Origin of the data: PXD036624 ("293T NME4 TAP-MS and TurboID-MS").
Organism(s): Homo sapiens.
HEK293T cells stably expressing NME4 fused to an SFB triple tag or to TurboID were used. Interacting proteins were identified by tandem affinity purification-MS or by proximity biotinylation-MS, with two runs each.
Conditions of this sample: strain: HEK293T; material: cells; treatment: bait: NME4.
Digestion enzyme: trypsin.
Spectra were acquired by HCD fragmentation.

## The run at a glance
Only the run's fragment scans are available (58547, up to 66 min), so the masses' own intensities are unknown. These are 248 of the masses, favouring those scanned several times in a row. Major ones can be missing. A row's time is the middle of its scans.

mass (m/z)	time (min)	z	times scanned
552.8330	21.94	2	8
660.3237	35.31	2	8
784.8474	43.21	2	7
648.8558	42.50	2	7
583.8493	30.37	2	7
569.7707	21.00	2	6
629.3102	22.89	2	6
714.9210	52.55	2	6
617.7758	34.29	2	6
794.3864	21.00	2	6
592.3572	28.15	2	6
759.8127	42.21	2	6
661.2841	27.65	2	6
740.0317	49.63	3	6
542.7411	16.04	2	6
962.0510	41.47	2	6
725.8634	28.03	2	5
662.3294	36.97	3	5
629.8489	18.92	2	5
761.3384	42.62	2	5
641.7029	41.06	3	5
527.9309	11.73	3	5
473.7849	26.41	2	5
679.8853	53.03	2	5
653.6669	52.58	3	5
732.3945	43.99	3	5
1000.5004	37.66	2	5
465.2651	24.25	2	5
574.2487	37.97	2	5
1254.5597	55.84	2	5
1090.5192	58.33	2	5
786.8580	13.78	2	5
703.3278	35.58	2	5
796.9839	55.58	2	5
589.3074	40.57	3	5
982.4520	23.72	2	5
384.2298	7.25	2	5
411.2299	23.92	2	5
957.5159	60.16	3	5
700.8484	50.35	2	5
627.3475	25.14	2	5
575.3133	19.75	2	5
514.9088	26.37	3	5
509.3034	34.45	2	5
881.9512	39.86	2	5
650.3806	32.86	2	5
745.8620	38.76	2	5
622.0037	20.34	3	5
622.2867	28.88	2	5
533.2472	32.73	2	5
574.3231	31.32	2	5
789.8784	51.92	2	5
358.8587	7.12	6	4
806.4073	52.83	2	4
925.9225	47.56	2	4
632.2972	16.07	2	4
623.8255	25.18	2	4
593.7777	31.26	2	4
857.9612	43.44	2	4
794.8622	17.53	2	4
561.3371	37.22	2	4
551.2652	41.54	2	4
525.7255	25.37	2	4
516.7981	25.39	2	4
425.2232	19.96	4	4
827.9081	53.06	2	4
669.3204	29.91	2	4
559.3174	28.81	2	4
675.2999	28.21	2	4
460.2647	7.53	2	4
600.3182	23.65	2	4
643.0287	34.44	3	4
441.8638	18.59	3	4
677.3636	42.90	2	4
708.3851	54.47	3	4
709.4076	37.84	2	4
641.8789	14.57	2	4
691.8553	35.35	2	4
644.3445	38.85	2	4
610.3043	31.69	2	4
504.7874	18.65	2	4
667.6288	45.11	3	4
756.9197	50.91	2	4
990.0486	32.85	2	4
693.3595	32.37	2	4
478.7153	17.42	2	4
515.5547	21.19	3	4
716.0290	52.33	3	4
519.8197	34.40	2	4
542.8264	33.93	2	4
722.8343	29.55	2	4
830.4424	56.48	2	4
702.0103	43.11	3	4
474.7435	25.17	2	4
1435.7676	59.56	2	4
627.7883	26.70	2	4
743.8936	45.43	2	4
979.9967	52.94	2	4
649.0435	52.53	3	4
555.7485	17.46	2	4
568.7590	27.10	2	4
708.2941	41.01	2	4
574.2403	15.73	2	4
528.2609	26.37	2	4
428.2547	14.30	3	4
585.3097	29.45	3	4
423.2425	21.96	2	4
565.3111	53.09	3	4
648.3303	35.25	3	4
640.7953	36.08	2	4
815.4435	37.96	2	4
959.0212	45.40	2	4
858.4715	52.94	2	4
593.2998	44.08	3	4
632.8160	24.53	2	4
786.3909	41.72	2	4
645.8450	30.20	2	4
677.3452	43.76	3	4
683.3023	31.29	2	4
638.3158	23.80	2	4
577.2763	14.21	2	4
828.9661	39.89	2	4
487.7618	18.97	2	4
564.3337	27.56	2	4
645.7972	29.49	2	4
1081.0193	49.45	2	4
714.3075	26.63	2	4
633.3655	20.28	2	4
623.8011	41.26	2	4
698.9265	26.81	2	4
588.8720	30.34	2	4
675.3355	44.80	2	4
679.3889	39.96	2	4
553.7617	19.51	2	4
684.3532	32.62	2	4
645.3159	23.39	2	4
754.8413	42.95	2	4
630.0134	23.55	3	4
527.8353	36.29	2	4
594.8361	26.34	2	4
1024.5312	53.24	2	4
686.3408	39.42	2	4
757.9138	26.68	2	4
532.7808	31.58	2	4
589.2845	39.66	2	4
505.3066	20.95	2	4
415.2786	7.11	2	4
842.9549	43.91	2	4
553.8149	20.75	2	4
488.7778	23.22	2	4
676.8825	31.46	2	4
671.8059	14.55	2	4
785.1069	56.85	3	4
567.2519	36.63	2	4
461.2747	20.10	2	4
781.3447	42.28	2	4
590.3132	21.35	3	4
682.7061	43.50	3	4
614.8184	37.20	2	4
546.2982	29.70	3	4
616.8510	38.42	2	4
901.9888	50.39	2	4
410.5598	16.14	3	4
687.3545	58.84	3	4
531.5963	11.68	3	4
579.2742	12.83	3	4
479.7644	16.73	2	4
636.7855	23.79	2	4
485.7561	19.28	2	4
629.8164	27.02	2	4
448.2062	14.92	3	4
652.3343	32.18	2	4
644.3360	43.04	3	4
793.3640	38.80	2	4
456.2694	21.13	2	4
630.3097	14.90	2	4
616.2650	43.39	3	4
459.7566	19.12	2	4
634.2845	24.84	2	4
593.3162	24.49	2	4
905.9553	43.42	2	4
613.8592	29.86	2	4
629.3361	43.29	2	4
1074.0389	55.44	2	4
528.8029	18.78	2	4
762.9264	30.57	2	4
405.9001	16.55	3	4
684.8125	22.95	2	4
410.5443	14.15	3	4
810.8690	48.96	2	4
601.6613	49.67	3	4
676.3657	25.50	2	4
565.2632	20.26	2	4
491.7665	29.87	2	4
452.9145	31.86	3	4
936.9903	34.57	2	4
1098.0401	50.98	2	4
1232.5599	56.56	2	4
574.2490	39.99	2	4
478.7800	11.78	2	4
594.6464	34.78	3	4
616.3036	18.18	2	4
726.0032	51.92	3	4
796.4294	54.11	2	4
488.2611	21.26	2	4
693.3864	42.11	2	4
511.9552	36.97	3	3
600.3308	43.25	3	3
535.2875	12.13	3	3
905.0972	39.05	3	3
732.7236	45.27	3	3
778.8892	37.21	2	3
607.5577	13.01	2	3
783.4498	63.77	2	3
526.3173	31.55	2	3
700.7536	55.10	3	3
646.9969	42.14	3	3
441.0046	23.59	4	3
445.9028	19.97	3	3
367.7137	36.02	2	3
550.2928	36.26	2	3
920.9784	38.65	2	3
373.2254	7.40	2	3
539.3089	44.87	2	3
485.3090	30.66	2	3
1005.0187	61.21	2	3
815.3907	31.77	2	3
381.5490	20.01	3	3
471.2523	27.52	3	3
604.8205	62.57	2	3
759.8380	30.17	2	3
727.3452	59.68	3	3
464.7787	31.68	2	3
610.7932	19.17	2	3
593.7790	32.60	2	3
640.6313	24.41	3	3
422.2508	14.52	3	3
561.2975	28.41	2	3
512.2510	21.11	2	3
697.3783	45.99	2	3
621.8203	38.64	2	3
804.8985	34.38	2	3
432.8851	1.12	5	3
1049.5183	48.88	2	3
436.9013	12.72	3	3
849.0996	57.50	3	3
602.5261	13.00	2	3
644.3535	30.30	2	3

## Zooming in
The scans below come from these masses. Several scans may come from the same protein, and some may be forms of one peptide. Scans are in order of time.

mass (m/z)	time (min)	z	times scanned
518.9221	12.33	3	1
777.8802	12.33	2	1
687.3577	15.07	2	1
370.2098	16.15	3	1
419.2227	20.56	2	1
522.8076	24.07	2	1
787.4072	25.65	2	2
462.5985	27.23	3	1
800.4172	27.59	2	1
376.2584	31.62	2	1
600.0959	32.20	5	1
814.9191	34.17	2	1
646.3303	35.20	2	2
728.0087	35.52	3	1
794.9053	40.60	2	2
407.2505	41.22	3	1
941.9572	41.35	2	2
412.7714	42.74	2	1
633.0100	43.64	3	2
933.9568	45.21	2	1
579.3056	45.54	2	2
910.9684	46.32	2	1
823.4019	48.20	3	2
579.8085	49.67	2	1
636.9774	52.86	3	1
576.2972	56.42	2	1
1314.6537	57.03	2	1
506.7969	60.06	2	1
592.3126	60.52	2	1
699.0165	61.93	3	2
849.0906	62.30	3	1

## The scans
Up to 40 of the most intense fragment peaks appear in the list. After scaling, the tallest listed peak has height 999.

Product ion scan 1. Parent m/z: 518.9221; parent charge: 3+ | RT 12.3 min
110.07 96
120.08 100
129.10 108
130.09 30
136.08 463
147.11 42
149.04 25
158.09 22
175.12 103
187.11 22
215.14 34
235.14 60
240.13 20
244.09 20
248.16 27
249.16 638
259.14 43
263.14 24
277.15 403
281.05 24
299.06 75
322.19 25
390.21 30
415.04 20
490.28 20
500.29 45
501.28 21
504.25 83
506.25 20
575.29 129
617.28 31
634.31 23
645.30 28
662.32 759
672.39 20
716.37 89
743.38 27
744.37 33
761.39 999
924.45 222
Peptide candidates:
- NTKPMTTFQEETK, probability 90%
Source protein: Mitochondrial nucleoid-associated protein 1 (MTNAP1, Q9BSJ5)
Ions assigned: 120.08 = imm. F, 129.10 = y1-H2O, 130.09 = y1-NH3, 147.11 = y1, 248.16 = y2, 506.25 = y4, 617.28 = y5-NH3, 634.31 = y5, 645.30 = b11-H2O++
Apparently also in the isolation window: IYVSANSGAR (2+), giving 175.12 = y1, 277.15 = b2, 390.21 = y4, 504.25 = y5, 575.29 = y6, 662.32 = y7, 761.39 = y8, 924.45 = y9

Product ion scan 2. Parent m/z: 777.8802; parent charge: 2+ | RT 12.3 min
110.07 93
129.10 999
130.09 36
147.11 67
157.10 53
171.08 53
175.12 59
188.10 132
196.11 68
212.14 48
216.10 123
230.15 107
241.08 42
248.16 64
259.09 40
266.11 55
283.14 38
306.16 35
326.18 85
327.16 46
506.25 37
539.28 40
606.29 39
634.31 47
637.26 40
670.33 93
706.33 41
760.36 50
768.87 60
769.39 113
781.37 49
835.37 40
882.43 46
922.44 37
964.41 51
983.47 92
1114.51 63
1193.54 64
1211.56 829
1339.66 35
Same neutral mass as scan 1, at another charge and at about the same time. Recurring here: that scan's y1, y2, y4 and y5.
Peptide candidates:
- NTKPMTTFQEETK, probability 99%
Source protein: Mitochondrial nucleoid-associated protein 1 (MTNAP1, Q9BSJ5)
Ions assigned: 129.10 = y1-H2O, 130.09 = y1-NH3, 147.11 = y1, 188.10 = a2, 216.10 = b2, 230.15 = y2-H2O, 241.08 = int EE-H2O, 248.16 = y2, 259.09 = int EE, 326.18 = b3-H2O, 327.16 = b3-NH3, 506.25 = y4, 606.29 = y10++, 634.31 = y5, 670.33 = y11++, 706.33 = int PMTTFQ, 768.87 = p-H2O++, 781.37 = y6, 983.47 = y8, 1114.51 = y9, 1193.54 = y10-H2O, 1211.56 = y10, 1339.66 = y11

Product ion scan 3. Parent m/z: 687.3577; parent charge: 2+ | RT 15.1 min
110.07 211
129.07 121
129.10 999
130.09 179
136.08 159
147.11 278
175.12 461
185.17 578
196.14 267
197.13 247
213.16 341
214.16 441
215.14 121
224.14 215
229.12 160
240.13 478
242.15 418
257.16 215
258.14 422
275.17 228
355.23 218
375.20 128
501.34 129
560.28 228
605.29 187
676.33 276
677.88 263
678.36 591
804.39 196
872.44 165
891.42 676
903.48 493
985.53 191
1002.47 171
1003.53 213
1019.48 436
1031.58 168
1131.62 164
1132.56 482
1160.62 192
Peptide candidates:
- QLLQSQATEAER, probability 99%
Source protein: Adenomatous polyposis coli protein (APC, P25054)
Ions assigned: 175.12 = y1, 214.16 = a2, 224.14 = b2-H2O, 242.15 = b2, 355.23 = b3, 375.20 = y3, 605.29 = y5, 676.33 = y6, 804.39 = y7, 891.42 = y8, 1019.48 = y9, 1132.56 = y10

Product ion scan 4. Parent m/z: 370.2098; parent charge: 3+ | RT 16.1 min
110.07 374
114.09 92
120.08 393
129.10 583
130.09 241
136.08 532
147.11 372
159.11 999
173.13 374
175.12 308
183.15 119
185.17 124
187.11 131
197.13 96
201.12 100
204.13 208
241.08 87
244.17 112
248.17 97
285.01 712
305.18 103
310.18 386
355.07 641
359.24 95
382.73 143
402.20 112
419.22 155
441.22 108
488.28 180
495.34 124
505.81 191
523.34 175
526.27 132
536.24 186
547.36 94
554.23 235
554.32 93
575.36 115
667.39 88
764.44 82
Peptide candidates:
- SLGSPLLHER, probability 99%
Source protein: TRAF family member-associated NF-kappa-B activator (TANK, Q92844)
Ions assigned: 110.07 = imm. H, 173.13 = a2, 175.12 = y1, 201.12 = b2, 382.73 = y6++, 441.22 = y3, 667.39 = y5, 764.44 = y6

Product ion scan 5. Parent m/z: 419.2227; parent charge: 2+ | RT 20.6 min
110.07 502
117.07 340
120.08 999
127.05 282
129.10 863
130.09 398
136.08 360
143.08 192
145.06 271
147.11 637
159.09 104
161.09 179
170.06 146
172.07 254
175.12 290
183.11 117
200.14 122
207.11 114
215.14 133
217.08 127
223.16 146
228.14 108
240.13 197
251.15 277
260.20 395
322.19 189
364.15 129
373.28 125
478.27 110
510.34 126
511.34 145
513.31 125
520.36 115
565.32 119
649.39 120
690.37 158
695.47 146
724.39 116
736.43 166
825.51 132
Peptide candidates:
- FSDLDLK, probability 95%
Source protein: Thiosulfate sulfurtransferase/rhodanese-like domain-containing protein 2 (TSTD2, Q5T7W7)
Ions assigned: 120.08 = imm. F, 129.10 = y1-H2O, 130.09 = y1-NH3, 147.11 = y1, 207.11 = a2, 260.20 = y2, 690.37 = y6

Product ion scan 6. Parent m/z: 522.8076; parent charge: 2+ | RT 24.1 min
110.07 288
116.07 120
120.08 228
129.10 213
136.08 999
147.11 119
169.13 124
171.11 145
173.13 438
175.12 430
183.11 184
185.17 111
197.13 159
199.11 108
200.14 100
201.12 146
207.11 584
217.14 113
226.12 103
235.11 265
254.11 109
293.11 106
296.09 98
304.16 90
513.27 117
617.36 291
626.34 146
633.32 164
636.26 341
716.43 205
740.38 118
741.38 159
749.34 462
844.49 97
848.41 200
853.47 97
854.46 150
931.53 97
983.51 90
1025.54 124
Peptide candidates:
- LSQVSLLER, probability 99%
Source protein: Mitochondrial nucleoid-associated protein 1 (MTNAP1, Q9BSJ5)
Ions assigned: 173.13 = a2, 175.12 = y1, 183.11 = b2-H2O, 201.12 = b2, 304.16 = y2, 617.36 = y5, 716.43 = y6, 844.49 = y7, 853.47 = b8-NH3, 931.53 = y8

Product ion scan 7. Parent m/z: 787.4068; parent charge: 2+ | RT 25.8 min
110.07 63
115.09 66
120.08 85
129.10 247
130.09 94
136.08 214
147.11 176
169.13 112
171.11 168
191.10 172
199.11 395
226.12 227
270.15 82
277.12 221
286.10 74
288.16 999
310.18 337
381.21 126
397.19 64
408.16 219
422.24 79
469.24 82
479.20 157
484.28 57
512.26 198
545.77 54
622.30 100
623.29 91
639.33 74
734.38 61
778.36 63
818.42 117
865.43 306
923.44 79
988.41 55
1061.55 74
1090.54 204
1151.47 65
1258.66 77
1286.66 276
Peptide candidates:
- GGKPEPPAMPQPVPTA, probability 90%
Source protein: Small ribosomal subunit protein uS3 (RPS3, P23396)
Ions assigned: 191.10 = y2, 226.12 = b3-NH3, 270.15 = y3-H2O, 288.16 = y3, 397.19 = int PPAM, 422.24 = int PQPV, 469.24 = b5, 484.28 = y5, 545.77 = b11++, 622.30 = int PPAMPQ, 623.29 = int PEPPAM, 734.38 = b8, 865.43 = b9, 1090.54 = b11, 1258.66 = a13, 1286.66 = b13

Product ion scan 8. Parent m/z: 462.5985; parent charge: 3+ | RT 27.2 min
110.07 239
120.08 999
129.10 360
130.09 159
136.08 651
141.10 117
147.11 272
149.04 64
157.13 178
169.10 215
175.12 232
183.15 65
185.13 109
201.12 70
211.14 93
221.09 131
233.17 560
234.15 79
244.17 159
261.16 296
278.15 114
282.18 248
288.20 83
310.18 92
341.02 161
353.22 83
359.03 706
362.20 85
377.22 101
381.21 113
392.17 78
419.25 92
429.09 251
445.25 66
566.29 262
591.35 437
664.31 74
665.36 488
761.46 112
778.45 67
Peptide candidates:
- LAPALATGNTVVMK, probability 90%
Source protein: Aldehyde dehydrogenase X, mitochondrial (ALDH1B1, P30837)
Ions assigned: 129.10 = y1-H2O, 130.09 = y1-NH3, 147.11 = y1, 157.13 = a2, 185.13 = b2, 278.15 = y2, 282.18 = b3, 353.22 = b4, 377.22 = y3
Apparently also in the isolation window: FLVGFTNK (2+), giving 261.16 = b2, 362.20 = y3, 566.29 = y5, 665.36 = b6, 778.45 = y7

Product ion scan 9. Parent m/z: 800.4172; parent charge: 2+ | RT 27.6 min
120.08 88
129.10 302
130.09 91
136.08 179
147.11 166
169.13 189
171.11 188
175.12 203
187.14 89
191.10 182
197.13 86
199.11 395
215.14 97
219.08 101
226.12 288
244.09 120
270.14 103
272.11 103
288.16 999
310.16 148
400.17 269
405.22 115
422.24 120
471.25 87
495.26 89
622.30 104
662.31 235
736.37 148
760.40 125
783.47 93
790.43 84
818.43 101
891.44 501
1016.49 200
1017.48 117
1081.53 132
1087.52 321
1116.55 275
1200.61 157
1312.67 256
Peptide candidates:
- [+26.0157]-GGKPEPPAMPQPVPTA, probability 30%
- anything else, probability 70%
Source protein: Small ribosomal subunit protein uS3 (RPS3, P23396), if the peptide is right
Ions assigned: 191.10 = y2, 270.14 = y3-H2O, 288.16 = y3, 422.24 = int PQPV, 495.26 = b5, 622.30 = int PPAMPQ, 760.40 = b8, 891.44 = b9, 1116.55 = b11, 1312.67 = b13

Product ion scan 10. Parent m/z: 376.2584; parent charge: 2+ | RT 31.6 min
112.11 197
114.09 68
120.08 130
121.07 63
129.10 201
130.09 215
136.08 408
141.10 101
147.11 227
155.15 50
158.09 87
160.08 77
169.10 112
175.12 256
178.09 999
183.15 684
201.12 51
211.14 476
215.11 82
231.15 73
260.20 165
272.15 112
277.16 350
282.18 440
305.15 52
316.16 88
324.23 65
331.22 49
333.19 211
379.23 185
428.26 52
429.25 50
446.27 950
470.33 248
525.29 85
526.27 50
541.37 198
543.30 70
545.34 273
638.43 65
Peptide candidates:
- [+26.0157]-LAAPLLK, probability 75%
- anything else, probability 25%
Source protein: Delta-1-pyrroline-5-carboxylate synthase (ALDH18A1, P54886), if the peptide is right
Ions assigned: 112.11 = a1, 129.10 = y1-H2O, 130.09 = y1-NH3, 147.11 = y1, 183.15 = a2, 211.14 = b2, 260.20 = y2, 282.18 = b3, 324.23 = int PLL, 379.23 = b4, 470.33 = y4, 541.37 = y5

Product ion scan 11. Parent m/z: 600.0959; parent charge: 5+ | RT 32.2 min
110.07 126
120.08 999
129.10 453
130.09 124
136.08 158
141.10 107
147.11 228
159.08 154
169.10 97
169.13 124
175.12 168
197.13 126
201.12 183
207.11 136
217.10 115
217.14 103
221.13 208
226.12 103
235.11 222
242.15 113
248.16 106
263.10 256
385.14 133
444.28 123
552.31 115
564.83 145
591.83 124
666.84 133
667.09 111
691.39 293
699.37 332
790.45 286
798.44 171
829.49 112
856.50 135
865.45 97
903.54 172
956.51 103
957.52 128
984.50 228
Peptide candidates:
- FDAPEDSHLEKEPLEKFPDDVNPVTK, probability 60%
- anything else, probability 40%
Source protein: Succinate dehydrogenase assembly factor 4, mitochondrial (SDHAF4, Q5VUM1), if the peptide is right
Ions assigned: 110.07 = imm. H, 120.08 = imm. F, 129.10 = y1-H2O, 130.09 = y1-NH3, 147.11 = y1, 235.11 = a2, 248.16 = y2, 263.10 = b2, 444.28 = y4, 984.50 = y9

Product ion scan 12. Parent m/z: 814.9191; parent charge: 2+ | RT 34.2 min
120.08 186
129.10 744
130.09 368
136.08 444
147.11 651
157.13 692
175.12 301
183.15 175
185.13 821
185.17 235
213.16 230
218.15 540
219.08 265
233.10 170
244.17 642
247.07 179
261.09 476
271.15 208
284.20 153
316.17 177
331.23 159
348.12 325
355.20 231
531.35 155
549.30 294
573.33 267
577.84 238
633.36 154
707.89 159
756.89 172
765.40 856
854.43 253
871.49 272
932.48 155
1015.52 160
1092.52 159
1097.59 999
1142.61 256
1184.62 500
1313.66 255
Peptide candidates:
- ALMESPEGQLSLEPK, probability 90%
Source protein: Mitochondrial nucleoid-associated protein 1 (MTNAP1, Q9BSJ5)
Ions assigned: 129.10 = y1-H2O, 130.09 = y1-NH3, 147.11 = y1, 157.13 = a2, 185.13 = b2, 233.10 = int ME-CO, 244.17 = y2, 261.09 = int ME, 316.17 = b3, 348.12 = int MES, 355.20 = y3-H2O, 549.30 = y10++, 573.33 = y5, 871.49 = y8, 1097.59 = y10, 1184.62 = y11, 1313.66 = y12

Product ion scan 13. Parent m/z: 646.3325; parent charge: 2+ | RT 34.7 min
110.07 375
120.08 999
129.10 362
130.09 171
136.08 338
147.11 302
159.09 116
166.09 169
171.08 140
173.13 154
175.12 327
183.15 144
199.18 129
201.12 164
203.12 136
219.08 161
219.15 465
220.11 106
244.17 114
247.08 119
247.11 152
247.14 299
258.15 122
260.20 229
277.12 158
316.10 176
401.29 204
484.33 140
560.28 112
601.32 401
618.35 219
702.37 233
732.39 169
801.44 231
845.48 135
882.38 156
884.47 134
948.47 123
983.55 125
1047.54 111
Peptide candidates:
- DMSLINPSSSLK, probability 99%
Source protein: Thiosulfate sulfurtransferase/rhodanese-like domain-containing protein 2 (TSTD2, Q5T7W7)
Ions assigned: 129.10 = y1-H2O, 130.09 = y1-NH3, 147.11 = y1, 219.08 = a2, 247.08 = b2, 260.20 = y2, 316.10 = b3-H2O, 560.28 = b5, 601.32 = y6-NH3, 618.35 = y6, 732.39 = y7, 845.48 = y8

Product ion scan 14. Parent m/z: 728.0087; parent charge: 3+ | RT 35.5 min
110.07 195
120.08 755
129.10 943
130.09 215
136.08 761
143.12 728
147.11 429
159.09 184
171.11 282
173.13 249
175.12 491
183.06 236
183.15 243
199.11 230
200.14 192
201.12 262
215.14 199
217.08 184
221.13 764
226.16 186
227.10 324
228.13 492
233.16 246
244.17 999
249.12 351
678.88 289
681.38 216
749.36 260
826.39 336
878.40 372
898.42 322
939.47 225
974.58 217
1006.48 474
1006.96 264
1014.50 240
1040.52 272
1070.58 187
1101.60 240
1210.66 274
Peptide candidates:
- GLSEDTTEETLKESFD[-18.0106]GSVR, probability 15%
- GLSEDTTEETLKES[-18.0106]FDGSVR, probability 10%
- GLSEDTTEETLKESFDGS[-18.0106]VR, probability 10%
- anything else, probability 65%
Positional isomers that this scan does not fully resolve.
Source protein: Nucleolin (NCL, P19338), if the peptide is right
Ions assigned for the first candidate: 120.08 = imm. F, 143.12 = a2, 171.11 = b2, 175.12 = y1, 749.36 = y7, 878.40 = y8, 898.42 = y16++

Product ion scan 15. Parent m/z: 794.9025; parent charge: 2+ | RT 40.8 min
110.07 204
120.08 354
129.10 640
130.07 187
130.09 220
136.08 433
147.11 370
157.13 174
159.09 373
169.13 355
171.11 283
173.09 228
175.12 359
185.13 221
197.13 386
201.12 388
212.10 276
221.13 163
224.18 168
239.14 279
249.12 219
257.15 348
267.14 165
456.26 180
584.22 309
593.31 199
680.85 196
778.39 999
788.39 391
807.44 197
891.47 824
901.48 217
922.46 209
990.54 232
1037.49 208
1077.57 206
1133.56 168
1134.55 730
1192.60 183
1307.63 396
Peptide candidates:
- DIPN[+0.9840]ENELQFQIK, probability 15%
- DIPNEN[+0.9840]ELQFQIK, probability 15%
- EPGVEQDKIFQGNK, probability 10%
- DIPNENELQFQIK picked at isotope +1, probability 10%
- anything else, probability 50%
Source protein: AP-2 complex subunit beta (AP2B1, P63010), if the peptide is right
Ions assigned for the first candidate: 120.08 = imm. F, 129.10 = y1-H2O, 130.09 = y1-NH3, 147.11 = y1, 201.12 = a2, 680.85 = y11++

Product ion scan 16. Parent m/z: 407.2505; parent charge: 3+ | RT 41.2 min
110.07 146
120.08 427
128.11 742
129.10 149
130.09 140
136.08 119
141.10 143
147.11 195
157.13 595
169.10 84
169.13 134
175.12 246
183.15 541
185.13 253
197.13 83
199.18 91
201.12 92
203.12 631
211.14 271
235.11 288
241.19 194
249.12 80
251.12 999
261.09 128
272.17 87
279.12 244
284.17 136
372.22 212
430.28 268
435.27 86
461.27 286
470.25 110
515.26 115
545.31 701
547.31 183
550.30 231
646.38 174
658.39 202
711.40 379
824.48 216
Peptide candidates:
- LPGKFKNLFR, probability 75%
- anything else, probability 25%
Source protein: Rap guanine nucleotide exchange factor-like 1 (RAPGEFL1, Q9UHV5), if the peptide is right
Ions assigned: 120.08 = imm. F, 175.12 = y1, 183.15 = a2, 211.14 = b2, 272.17 = b5++, 435.27 = y3, 824.48 = y6

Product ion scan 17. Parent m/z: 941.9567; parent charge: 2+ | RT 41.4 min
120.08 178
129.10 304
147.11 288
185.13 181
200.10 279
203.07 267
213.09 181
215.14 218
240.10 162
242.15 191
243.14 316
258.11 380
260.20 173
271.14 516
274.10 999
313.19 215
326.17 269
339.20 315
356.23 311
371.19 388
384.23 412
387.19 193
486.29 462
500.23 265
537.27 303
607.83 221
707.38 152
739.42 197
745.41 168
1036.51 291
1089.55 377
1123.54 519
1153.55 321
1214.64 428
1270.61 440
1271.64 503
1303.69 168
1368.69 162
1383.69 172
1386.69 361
Peptide candidates:
- LEQELFSGGNTGINFEK, probability 90%
Source protein: ATP-dependent RNA helicase DDX3X (DDX3X, O00571) (or a close relative)
Ions assigned: 120.08 = imm. F, 129.10 = y1-H2O, 147.11 = y1, 215.14 = a2, 243.14 = b2, 371.19 = b3, 500.23 = b4, 537.27 = y4, 707.38 = y6, 1036.51 = y10, 1123.54 = y11, 1270.61 = y12, 1383.69 = y13

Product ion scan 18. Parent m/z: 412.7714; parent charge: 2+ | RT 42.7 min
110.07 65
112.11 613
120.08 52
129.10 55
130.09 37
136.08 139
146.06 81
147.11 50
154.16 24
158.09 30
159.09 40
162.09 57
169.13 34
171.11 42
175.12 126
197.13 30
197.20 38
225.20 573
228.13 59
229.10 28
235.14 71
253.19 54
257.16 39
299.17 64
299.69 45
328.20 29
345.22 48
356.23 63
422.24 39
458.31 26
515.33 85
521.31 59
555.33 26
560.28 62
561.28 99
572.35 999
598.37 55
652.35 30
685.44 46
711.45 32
Peptide candidates:
- [+26.0157]-LLGGLAVR, probability 80%
- anything else, probability 20%
Source protein: Small ribosomal subunit protein uS3 (RPS3, P23396), if the peptide is right
Ions assigned: 112.11 = a1, 158.09 = y1-NH3, 171.11 = int LG, 175.12 = y1, 225.20 = a2, 228.13 = int LGG, 253.19 = b2, 257.16 = y2-NH3, 299.17 = int GGLA, 328.20 = y3-NH3, 345.22 = y3, 458.31 = y4, 515.33 = y5, 555.33 = y6-NH3, 572.35 = y6, 685.44 = y7

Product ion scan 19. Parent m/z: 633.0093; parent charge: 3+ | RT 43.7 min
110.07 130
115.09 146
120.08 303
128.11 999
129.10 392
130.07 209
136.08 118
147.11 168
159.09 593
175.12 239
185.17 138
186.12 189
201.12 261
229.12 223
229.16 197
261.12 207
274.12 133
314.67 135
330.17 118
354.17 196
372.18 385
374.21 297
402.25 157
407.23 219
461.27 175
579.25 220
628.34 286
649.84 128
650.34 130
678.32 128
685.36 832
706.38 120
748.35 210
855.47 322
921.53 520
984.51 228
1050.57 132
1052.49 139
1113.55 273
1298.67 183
Peptide candidates:
- VFPALAGQAPEEQGEIIK, probability 60%
- anything else, probability 40%
Source protein: SCAN domain-containing protein 3 (SCAND3, Q6R2W3), if the peptide is right
Ions assigned: 120.08 = imm. F, 129.10 = y1-H2O, 147.11 = y1, 649.84 = y12++, 650.34 = y12++ M+1, 685.36 = y13++, 855.47 = b9, 1298.67 = y12

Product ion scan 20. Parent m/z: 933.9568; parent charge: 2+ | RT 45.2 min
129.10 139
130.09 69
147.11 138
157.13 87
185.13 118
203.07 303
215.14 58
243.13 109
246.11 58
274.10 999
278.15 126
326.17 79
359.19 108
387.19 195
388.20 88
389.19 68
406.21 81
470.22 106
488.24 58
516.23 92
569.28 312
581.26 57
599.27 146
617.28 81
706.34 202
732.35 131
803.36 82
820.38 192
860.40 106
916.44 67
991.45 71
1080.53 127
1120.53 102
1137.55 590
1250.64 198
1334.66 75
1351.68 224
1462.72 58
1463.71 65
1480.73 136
Peptide candidates:
- SDALETLGFLNHYQMK, probability 99%
Source protein: Heterogeneous nuclear ribonucleoprotein L (HNRNPL, P14866)
Ions assigned: 129.10 = y1-H2O, 130.09 = y1-NH3, 147.11 = y1, 157.13 = int AL-CO, 185.13 = int AL, 203.07 = b2, 215.14 = int TL, 243.13 = int LE, 246.11 = a3, 274.10 = b3, 278.15 = y2, 359.19 = a4, 387.19 = b4, 388.20 = y3-H2O, 389.19 = y3-NH3, 406.21 = y3, 488.24 = a5, 516.23 = b5, 569.28 = y4, 599.27 = b6-H2O, 617.28 = b6, 706.34 = y5, 732.35 = y12-NH3++, 820.38 = y6, 916.44 = b9-H2O, 1080.53 = y8, 1120.53 = y9-NH3, 1137.55 = y9, 1250.64 = y10, 1334.66 = y11-NH3, 1351.68 = y11, 1462.72 = y12-H2O, 1463.71 = y12-NH3, 1480.73 = y12

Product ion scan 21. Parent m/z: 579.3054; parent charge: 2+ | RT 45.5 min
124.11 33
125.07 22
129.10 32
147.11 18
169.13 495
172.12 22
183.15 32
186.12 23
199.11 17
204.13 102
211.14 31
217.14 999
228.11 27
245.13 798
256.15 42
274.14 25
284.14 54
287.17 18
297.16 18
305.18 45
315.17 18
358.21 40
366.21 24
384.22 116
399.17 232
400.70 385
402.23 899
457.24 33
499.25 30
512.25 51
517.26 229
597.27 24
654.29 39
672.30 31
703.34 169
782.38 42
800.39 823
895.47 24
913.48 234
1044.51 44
Peptide candidates:
- IMLPWDPTGK, probability 99%
Source protein: Small ribosomal subunit protein uS3 (RPS3, P23396)
Ions assigned: 129.10 = y1-H2O, 147.11 = y1, 183.15 = int LP-CO, 186.12 = y2-H2O, 199.11 = int PT, 204.13 = y2, 211.14 = int LP, 217.14 = a2, 245.13 = b2, 256.15 = int PW-CO, 284.14 = int PW, 287.17 = y3-H2O, 305.18 = y3, 358.21 = b3, 384.22 = y4-H2O, 399.17 = int PWD, 400.70 = y7++, 402.23 = y4, 457.24 = y8++, 499.25 = y5-H2O, 512.25 = int LPWD, 517.26 = y5, 597.27 = int PWDPT, 654.29 = int PWDPTG, 703.34 = y6, 782.38 = y7-H2O, 800.39 = y7, 895.47 = y8-H2O, 913.48 = y8, 1044.51 = y9

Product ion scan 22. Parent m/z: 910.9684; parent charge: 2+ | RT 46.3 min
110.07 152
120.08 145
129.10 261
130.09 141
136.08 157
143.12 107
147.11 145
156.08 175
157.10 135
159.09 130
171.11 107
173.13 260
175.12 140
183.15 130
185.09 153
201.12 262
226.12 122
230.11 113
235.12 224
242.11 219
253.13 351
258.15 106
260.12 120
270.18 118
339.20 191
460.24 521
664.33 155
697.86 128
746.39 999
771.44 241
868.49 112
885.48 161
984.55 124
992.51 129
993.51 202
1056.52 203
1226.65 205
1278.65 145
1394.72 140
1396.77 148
Peptide candidates:
- SLEPPAGLTTSNFSLMR, probability 90%
Source protein: Mitochondrial nucleoid-associated protein 1 (MTNAP1, Q9BSJ5)
Ions assigned: 120.08 = imm. F, 173.13 = a2, 175.12 = y1, 201.12 = b2, 226.12 = int PAG, 339.20 = int PAGL, 697.86 = y13++, 746.39 = y14++, 1056.52 = y9, 1394.72 = y13
Apparently also in the isolation window: GVISSVDGISLQGFPSEK (2+), giving 147.11 = y1, 157.10 = b2, 270.18 = b3, 460.24 = y4, 664.33 = y6, 992.51 = y9

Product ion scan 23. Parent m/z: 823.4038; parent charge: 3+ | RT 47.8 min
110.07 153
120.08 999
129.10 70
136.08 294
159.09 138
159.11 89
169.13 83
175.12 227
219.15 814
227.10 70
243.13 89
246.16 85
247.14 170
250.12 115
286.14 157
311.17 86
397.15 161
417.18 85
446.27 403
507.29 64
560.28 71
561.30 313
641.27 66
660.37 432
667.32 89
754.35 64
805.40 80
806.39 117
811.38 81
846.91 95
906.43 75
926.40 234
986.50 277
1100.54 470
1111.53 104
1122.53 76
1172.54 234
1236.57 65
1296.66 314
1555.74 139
Peptide candidates:
- FVDGLMIHSGDPVNYYVDTAVR, probability 90%
Source protein: Small ribosomal subunit protein uS3 (RPS3, P23396)
Ions assigned: 110.07 = imm. H, 120.08 = imm. F, 136.08 = imm. Y, 175.12 = y1, 219.15 = a2, 247.14 = b2, 286.14 = int DGL, 311.17 = int PVN, 397.15 = int HSGD, 417.18 = int DGLM, 446.27 = y4, 561.30 = y5, 660.37 = y6, 846.91 = y15++, 986.50 = y8, 1100.54 = y9, 1111.53 = y20++, 1172.54 = b11, 1296.66 = y11, 1555.74 = y14

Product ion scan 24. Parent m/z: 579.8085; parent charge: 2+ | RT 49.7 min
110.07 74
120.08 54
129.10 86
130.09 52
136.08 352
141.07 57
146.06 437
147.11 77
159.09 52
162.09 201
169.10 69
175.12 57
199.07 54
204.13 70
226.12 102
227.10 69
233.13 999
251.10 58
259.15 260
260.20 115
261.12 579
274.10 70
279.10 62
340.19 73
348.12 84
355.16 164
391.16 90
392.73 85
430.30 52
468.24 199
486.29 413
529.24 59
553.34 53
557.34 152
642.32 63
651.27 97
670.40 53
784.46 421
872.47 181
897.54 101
Peptide candidates:
- [+26.0157]-M[+15.9949]ISDAIPELK, probability 40%
- anything else, probability 60%
Source protein: Malate dehydrogenase, mitochondrial (MDH2, P40926), if the peptide is right
Ions assigned: 129.10 = y1-H2O, 130.09 = y1-NH3, 146.06 = a1, 147.11 = y1, 259.15 = a2, 260.20 = y2, 274.10 = int SDA, 340.19 = int IPE, 486.29 = y4, 872.47 = y8

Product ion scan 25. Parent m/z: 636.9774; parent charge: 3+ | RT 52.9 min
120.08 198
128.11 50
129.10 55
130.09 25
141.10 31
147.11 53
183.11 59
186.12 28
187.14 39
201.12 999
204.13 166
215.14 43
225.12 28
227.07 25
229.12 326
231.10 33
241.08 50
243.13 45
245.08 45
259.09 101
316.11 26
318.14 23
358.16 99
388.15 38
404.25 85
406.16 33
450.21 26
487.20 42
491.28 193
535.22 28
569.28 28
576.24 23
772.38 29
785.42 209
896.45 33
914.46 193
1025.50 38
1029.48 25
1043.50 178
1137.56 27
Peptide candidates:
- [+42.0106]-SDALETLGFLNHYQMK, probability 40%
- anything else, probability 60%
Source protein: Heterogeneous nuclear ribonucleoprotein L (HNRNPL, P14866), if the peptide is right
Ions assigned: 120.08 = imm. F, 129.10 = y1-H2O, 130.09 = y1-NH3, 147.11 = y1, 227.07 = b2-H2O, 245.08 = b2, 316.11 = b3, 569.28 = y4, 772.38 = b7, 1137.56 = y9

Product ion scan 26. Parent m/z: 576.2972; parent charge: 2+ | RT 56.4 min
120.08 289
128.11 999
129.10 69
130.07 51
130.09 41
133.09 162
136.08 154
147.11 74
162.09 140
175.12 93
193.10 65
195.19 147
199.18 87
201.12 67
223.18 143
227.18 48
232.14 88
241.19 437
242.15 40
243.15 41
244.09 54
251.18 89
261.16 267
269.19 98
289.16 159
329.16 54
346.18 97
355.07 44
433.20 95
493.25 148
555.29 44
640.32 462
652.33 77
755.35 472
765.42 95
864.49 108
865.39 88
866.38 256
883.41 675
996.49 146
Peptide candidates:
- [+42.0106]-LLQDFFNGR, probability 80%
- anything else, probability 20%
Source protein: Heat shock 70 kDa protein 1A (HSPA1A, P0DMV8), if the peptide is right
Ions assigned: 120.08 = imm. F, 128.11 = a1, 175.12 = y1, 232.14 = y2, 241.19 = a2, 242.15 = int LQ, 244.09 = int QD, 251.18 = b2-H2O, 269.19 = b2, 329.16 = y3-NH3, 346.18 = y3, 433.20 = y7-H2O++, 493.25 = y4, 640.32 = y5, 755.35 = y6, 865.39 = y7-H2O, 866.38 = y7-NH3, 883.41 = y7, 996.49 = y8

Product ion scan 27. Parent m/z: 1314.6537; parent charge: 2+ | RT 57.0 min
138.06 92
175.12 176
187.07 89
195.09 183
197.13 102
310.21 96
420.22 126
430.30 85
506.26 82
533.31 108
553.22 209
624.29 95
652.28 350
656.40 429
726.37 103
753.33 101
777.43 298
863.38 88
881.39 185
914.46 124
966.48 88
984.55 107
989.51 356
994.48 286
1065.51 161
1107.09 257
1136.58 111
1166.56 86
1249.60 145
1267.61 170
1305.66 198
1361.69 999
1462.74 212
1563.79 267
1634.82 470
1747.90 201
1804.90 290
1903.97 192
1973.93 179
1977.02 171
Peptide candidates:
- GHN[+0.9840]GWVTQIATTPQFPDMILSASR, probability 95%
Source protein: Small ribosomal subunit protein RACK1 (RACK1, P63244)
Ions assigned: 175.12 = y1, 195.09 = b2, 420.22 = y4, 533.31 = y5, 553.22 = b5, 624.29 = a6, 652.28 = b6, 753.33 = b7, 777.43 = y7, 863.38 = b8-H2O, 881.39 = b8, 966.48 = a9, 989.51 = y9, 994.48 = b9, 1065.51 = b10, 1136.58 = y10, 1166.56 = b11, 1249.60 = b12-H2O, 1267.61 = b12, 1361.69 = y12, 1462.74 = y13, 1563.79 = y14, 1634.82 = y15, 1747.90 = y16, 1977.02 = y18

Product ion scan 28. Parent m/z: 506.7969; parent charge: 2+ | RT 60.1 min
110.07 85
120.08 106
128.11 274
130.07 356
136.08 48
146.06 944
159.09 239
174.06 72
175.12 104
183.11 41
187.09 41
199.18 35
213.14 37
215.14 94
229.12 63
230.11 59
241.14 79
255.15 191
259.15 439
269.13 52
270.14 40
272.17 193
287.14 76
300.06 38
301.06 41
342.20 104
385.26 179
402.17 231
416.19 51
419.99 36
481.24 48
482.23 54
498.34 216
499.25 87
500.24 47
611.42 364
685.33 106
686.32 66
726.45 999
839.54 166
Peptide candidates:
- [+42.0106]-MIDLIIPR, probability 85%
- anything else, probability 15%
Source protein: Delta-1-pyrroline-5-carboxylate synthase (ALDH18A1, P54886)
Ions assigned: 146.06 = a1, 174.06 = b1, 175.12 = y1, 229.12 = int ID, 255.15 = y2-NH3, 259.15 = a2, 269.13 = b2-H2O, 272.17 = y2, 287.14 = b2, 342.20 = int IDL, 385.26 = y3, 402.17 = b3, 498.34 = y4, 611.42 = y5, 726.45 = y6, 839.54 = y7

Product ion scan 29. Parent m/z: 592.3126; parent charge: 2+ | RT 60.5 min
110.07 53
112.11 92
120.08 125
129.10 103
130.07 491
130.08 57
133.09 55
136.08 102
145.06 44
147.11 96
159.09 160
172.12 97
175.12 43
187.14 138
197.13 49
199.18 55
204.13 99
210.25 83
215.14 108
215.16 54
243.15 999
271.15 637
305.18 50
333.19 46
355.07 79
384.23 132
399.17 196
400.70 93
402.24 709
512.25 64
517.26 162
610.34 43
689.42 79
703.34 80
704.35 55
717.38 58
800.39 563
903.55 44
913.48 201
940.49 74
Relative to scan 21, this peptide measures about 26.01 Da heavier. Recurring here: that scan's y2, y3, y4, y5, y6, y7, y7++ and y8. Shifted by that mass: scan 21's b2 to 271.15.
Peptide candidates:
- [+26.0157]-IMLPWDPTGK, probability 85%
- anything else, probability 15%
Source protein: Small ribosomal subunit protein uS3 (RPS3, P23396)
Ions assigned: 112.11 = a1, 129.10 = y1-H2O, 130.08 = y1-NH3, 147.11 = y1, 159.09 = imm. W, 204.13 = y2, 243.15 = a2, 271.15 = b2, 305.18 = y3, 384.23 = y4-H2O, 399.17 = int PWD, 400.70 = y7++, 402.24 = y4, 512.25 = int LPWD, 517.26 = y5, 703.34 = y6, 800.39 = y7, 913.48 = y8

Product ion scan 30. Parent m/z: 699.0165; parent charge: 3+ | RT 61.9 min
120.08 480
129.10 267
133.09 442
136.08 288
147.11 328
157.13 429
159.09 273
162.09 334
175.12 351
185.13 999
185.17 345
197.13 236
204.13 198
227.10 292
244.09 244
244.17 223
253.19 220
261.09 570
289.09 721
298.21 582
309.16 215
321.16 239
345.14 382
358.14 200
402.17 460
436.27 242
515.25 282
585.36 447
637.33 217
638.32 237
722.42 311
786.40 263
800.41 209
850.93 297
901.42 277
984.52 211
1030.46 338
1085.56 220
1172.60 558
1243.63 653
Peptide candidates:
- [+26.0157]-DM[+15.9949]IILPEMVGSMVGVYNGK, probability 40%
- anything else, probability 60%
Source protein: Small ribosomal subunit protein uS19 (RPS15, P62841), if the peptide is right
Ions assigned: 129.10 = y1-H2O, 136.08 = imm. Y, 147.11 = y1, 204.13 = y2, 261.09 = a2, 289.09 = b2, 358.14 = int PEM, 402.17 = b3, 515.25 = b4, 637.33 = y6

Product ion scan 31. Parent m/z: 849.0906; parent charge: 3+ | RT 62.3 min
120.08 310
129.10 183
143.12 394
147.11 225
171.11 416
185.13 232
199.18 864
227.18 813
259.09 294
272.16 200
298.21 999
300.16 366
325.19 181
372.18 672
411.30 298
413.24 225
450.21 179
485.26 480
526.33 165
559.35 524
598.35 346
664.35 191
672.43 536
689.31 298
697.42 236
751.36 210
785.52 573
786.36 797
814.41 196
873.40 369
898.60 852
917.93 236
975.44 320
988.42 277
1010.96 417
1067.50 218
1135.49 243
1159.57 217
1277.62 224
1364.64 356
Peptide candidates:
- [+42.0106]-TDLLIVLSDVEGLFDSPPGSDDAK, probability 40%
- anything else, probability 60%
Source protein: Delta-1-pyrroline-5-carboxylate synthase (ALDH18A1, P54886), if the peptide is right
Ions assigned: 120.08 = imm. F, 129.10 = y1-H2O, 147.11 = y1, 259.09 = b2, 300.16 = int EGL, 372.18 = b3, 485.26 = b4, 598.35 = b5, 689.31 = y7, 697.42 = b6, 786.36 = y8, 873.40 = y9, 988.42 = y10, 1135.49 = y11

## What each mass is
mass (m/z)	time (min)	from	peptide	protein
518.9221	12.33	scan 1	NTKPMTTFQEETK	MTNAP1
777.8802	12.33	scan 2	NTKPMTTFQEETK	MTNAP1
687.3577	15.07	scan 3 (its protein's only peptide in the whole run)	QLLQSQATEAER	APC (rests on one peptide)
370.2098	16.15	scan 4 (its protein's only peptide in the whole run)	SLGSPLLHER	TANK (rests on one peptide)
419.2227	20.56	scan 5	FSDLDLK	TSTD2
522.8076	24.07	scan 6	LSQVSLLER	MTNAP1
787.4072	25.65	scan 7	GGKPEPPAMPQPVPTA	RPS3
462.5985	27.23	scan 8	LAPALATGNTVVMK	ALDH1B1
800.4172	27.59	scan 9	[+26.0157]-GGKPEPPAMPQPVPTA (only a guess)	RPS3, if the peptide is right
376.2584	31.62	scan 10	[+26.0157]-LAAPLLK (uncertain)	ALDH18A1, if the peptide is right
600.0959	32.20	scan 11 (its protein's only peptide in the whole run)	FDAPEDSHLEKEPLEKFPDDVNPVTK (uncertain)	SDHAF4, if the peptide is right (rests on one peptide)
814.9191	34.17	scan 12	ALMESPEGQLSLEPK	MTNAP1
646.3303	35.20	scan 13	DMSLINPSSSLK	TSTD2
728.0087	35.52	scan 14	GLSEDTTEETLKESFD[-18.0106]GSVR (only a guess)	NCL, if the peptide is right
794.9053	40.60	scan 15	DIPN[+0.9840]ENELQFQIK (only a guess)	AP2B1, if the peptide is right
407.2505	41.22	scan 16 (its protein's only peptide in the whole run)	LPGKFKNLFR (uncertain)	RAPGEFL1, if the peptide is right (rests on one peptide)
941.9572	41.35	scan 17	LEQELFSGGNTGINFEK	DDX3X (or a close relative)
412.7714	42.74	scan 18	[+26.0157]-LLGGLAVR (uncertain)	RPS3, if the peptide is right
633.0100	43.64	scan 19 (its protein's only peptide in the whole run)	VFPALAGQAPEEQGEIIK (uncertain)	SCAND3, if the peptide is right (rests on one peptide)
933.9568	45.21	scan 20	SDALETLGFLNHYQMK	HNRNPL
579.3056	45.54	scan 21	IMLPWDPTGK	RPS3
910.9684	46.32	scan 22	SLEPPAGLTTSNFSLMR	MTNAP1
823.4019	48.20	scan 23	FVDGLMIHSGDPVNYYVDTAVR	RPS3
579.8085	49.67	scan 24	[+26.0157]-M[+15.9949]ISDAIPELK (only a guess)	MDH2, if the peptide is right
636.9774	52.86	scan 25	[+42.0106]-SDALETLGFLNHYQMK (only a guess)	HNRNPL, if the peptide is right
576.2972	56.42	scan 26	[+42.0106]-LLQDFFNGR (uncertain)	HSPA1A, if the peptide is right
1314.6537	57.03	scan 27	GHN[+0.9840]GWVTQIATTPQFPDMILSASR	RACK1
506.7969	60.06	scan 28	[+42.0106]-MIDLIIPR	ALDH18A1
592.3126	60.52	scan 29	[+26.0157]-IMLPWDPTGK	RPS3
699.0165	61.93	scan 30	[+26.0157]-DM[+15.9949]IILPEMVGSMVGVYNGK (only a guess)	RPS15, if the peptide is right
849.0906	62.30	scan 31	[+42.0106]-TDLLIVLSDVEGLFDSPPGSDDAK (only a guess)	ALDH18A1, if the peptide is right

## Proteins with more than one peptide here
- Scans 1, 2, 6, 12 and 22: 4 peptides of Mitochondrial nucleoid-associated protein 1 (MTNAP1, Q9BSJ5). These scans cover residues 125-137, 402-416, 502-510 and 517-533 of its 609 residues.
- Scans 5 and 13: 2 peptides of Thiosulfate sulfurtransferase/rhodanese-like domain-containing protein 2 (TSTD2, Q5T7W7). These scans cover residues 20-38 of its 516 residues.
- Scans 7, 21, 23 and 29: 3 peptides of Small ribosomal subunit protein uS3 (RPS3, P23396). These scans cover residues 152-173, 188-197 and 228-243 of its 243 residues. Scans 9 and 18 may belong here too.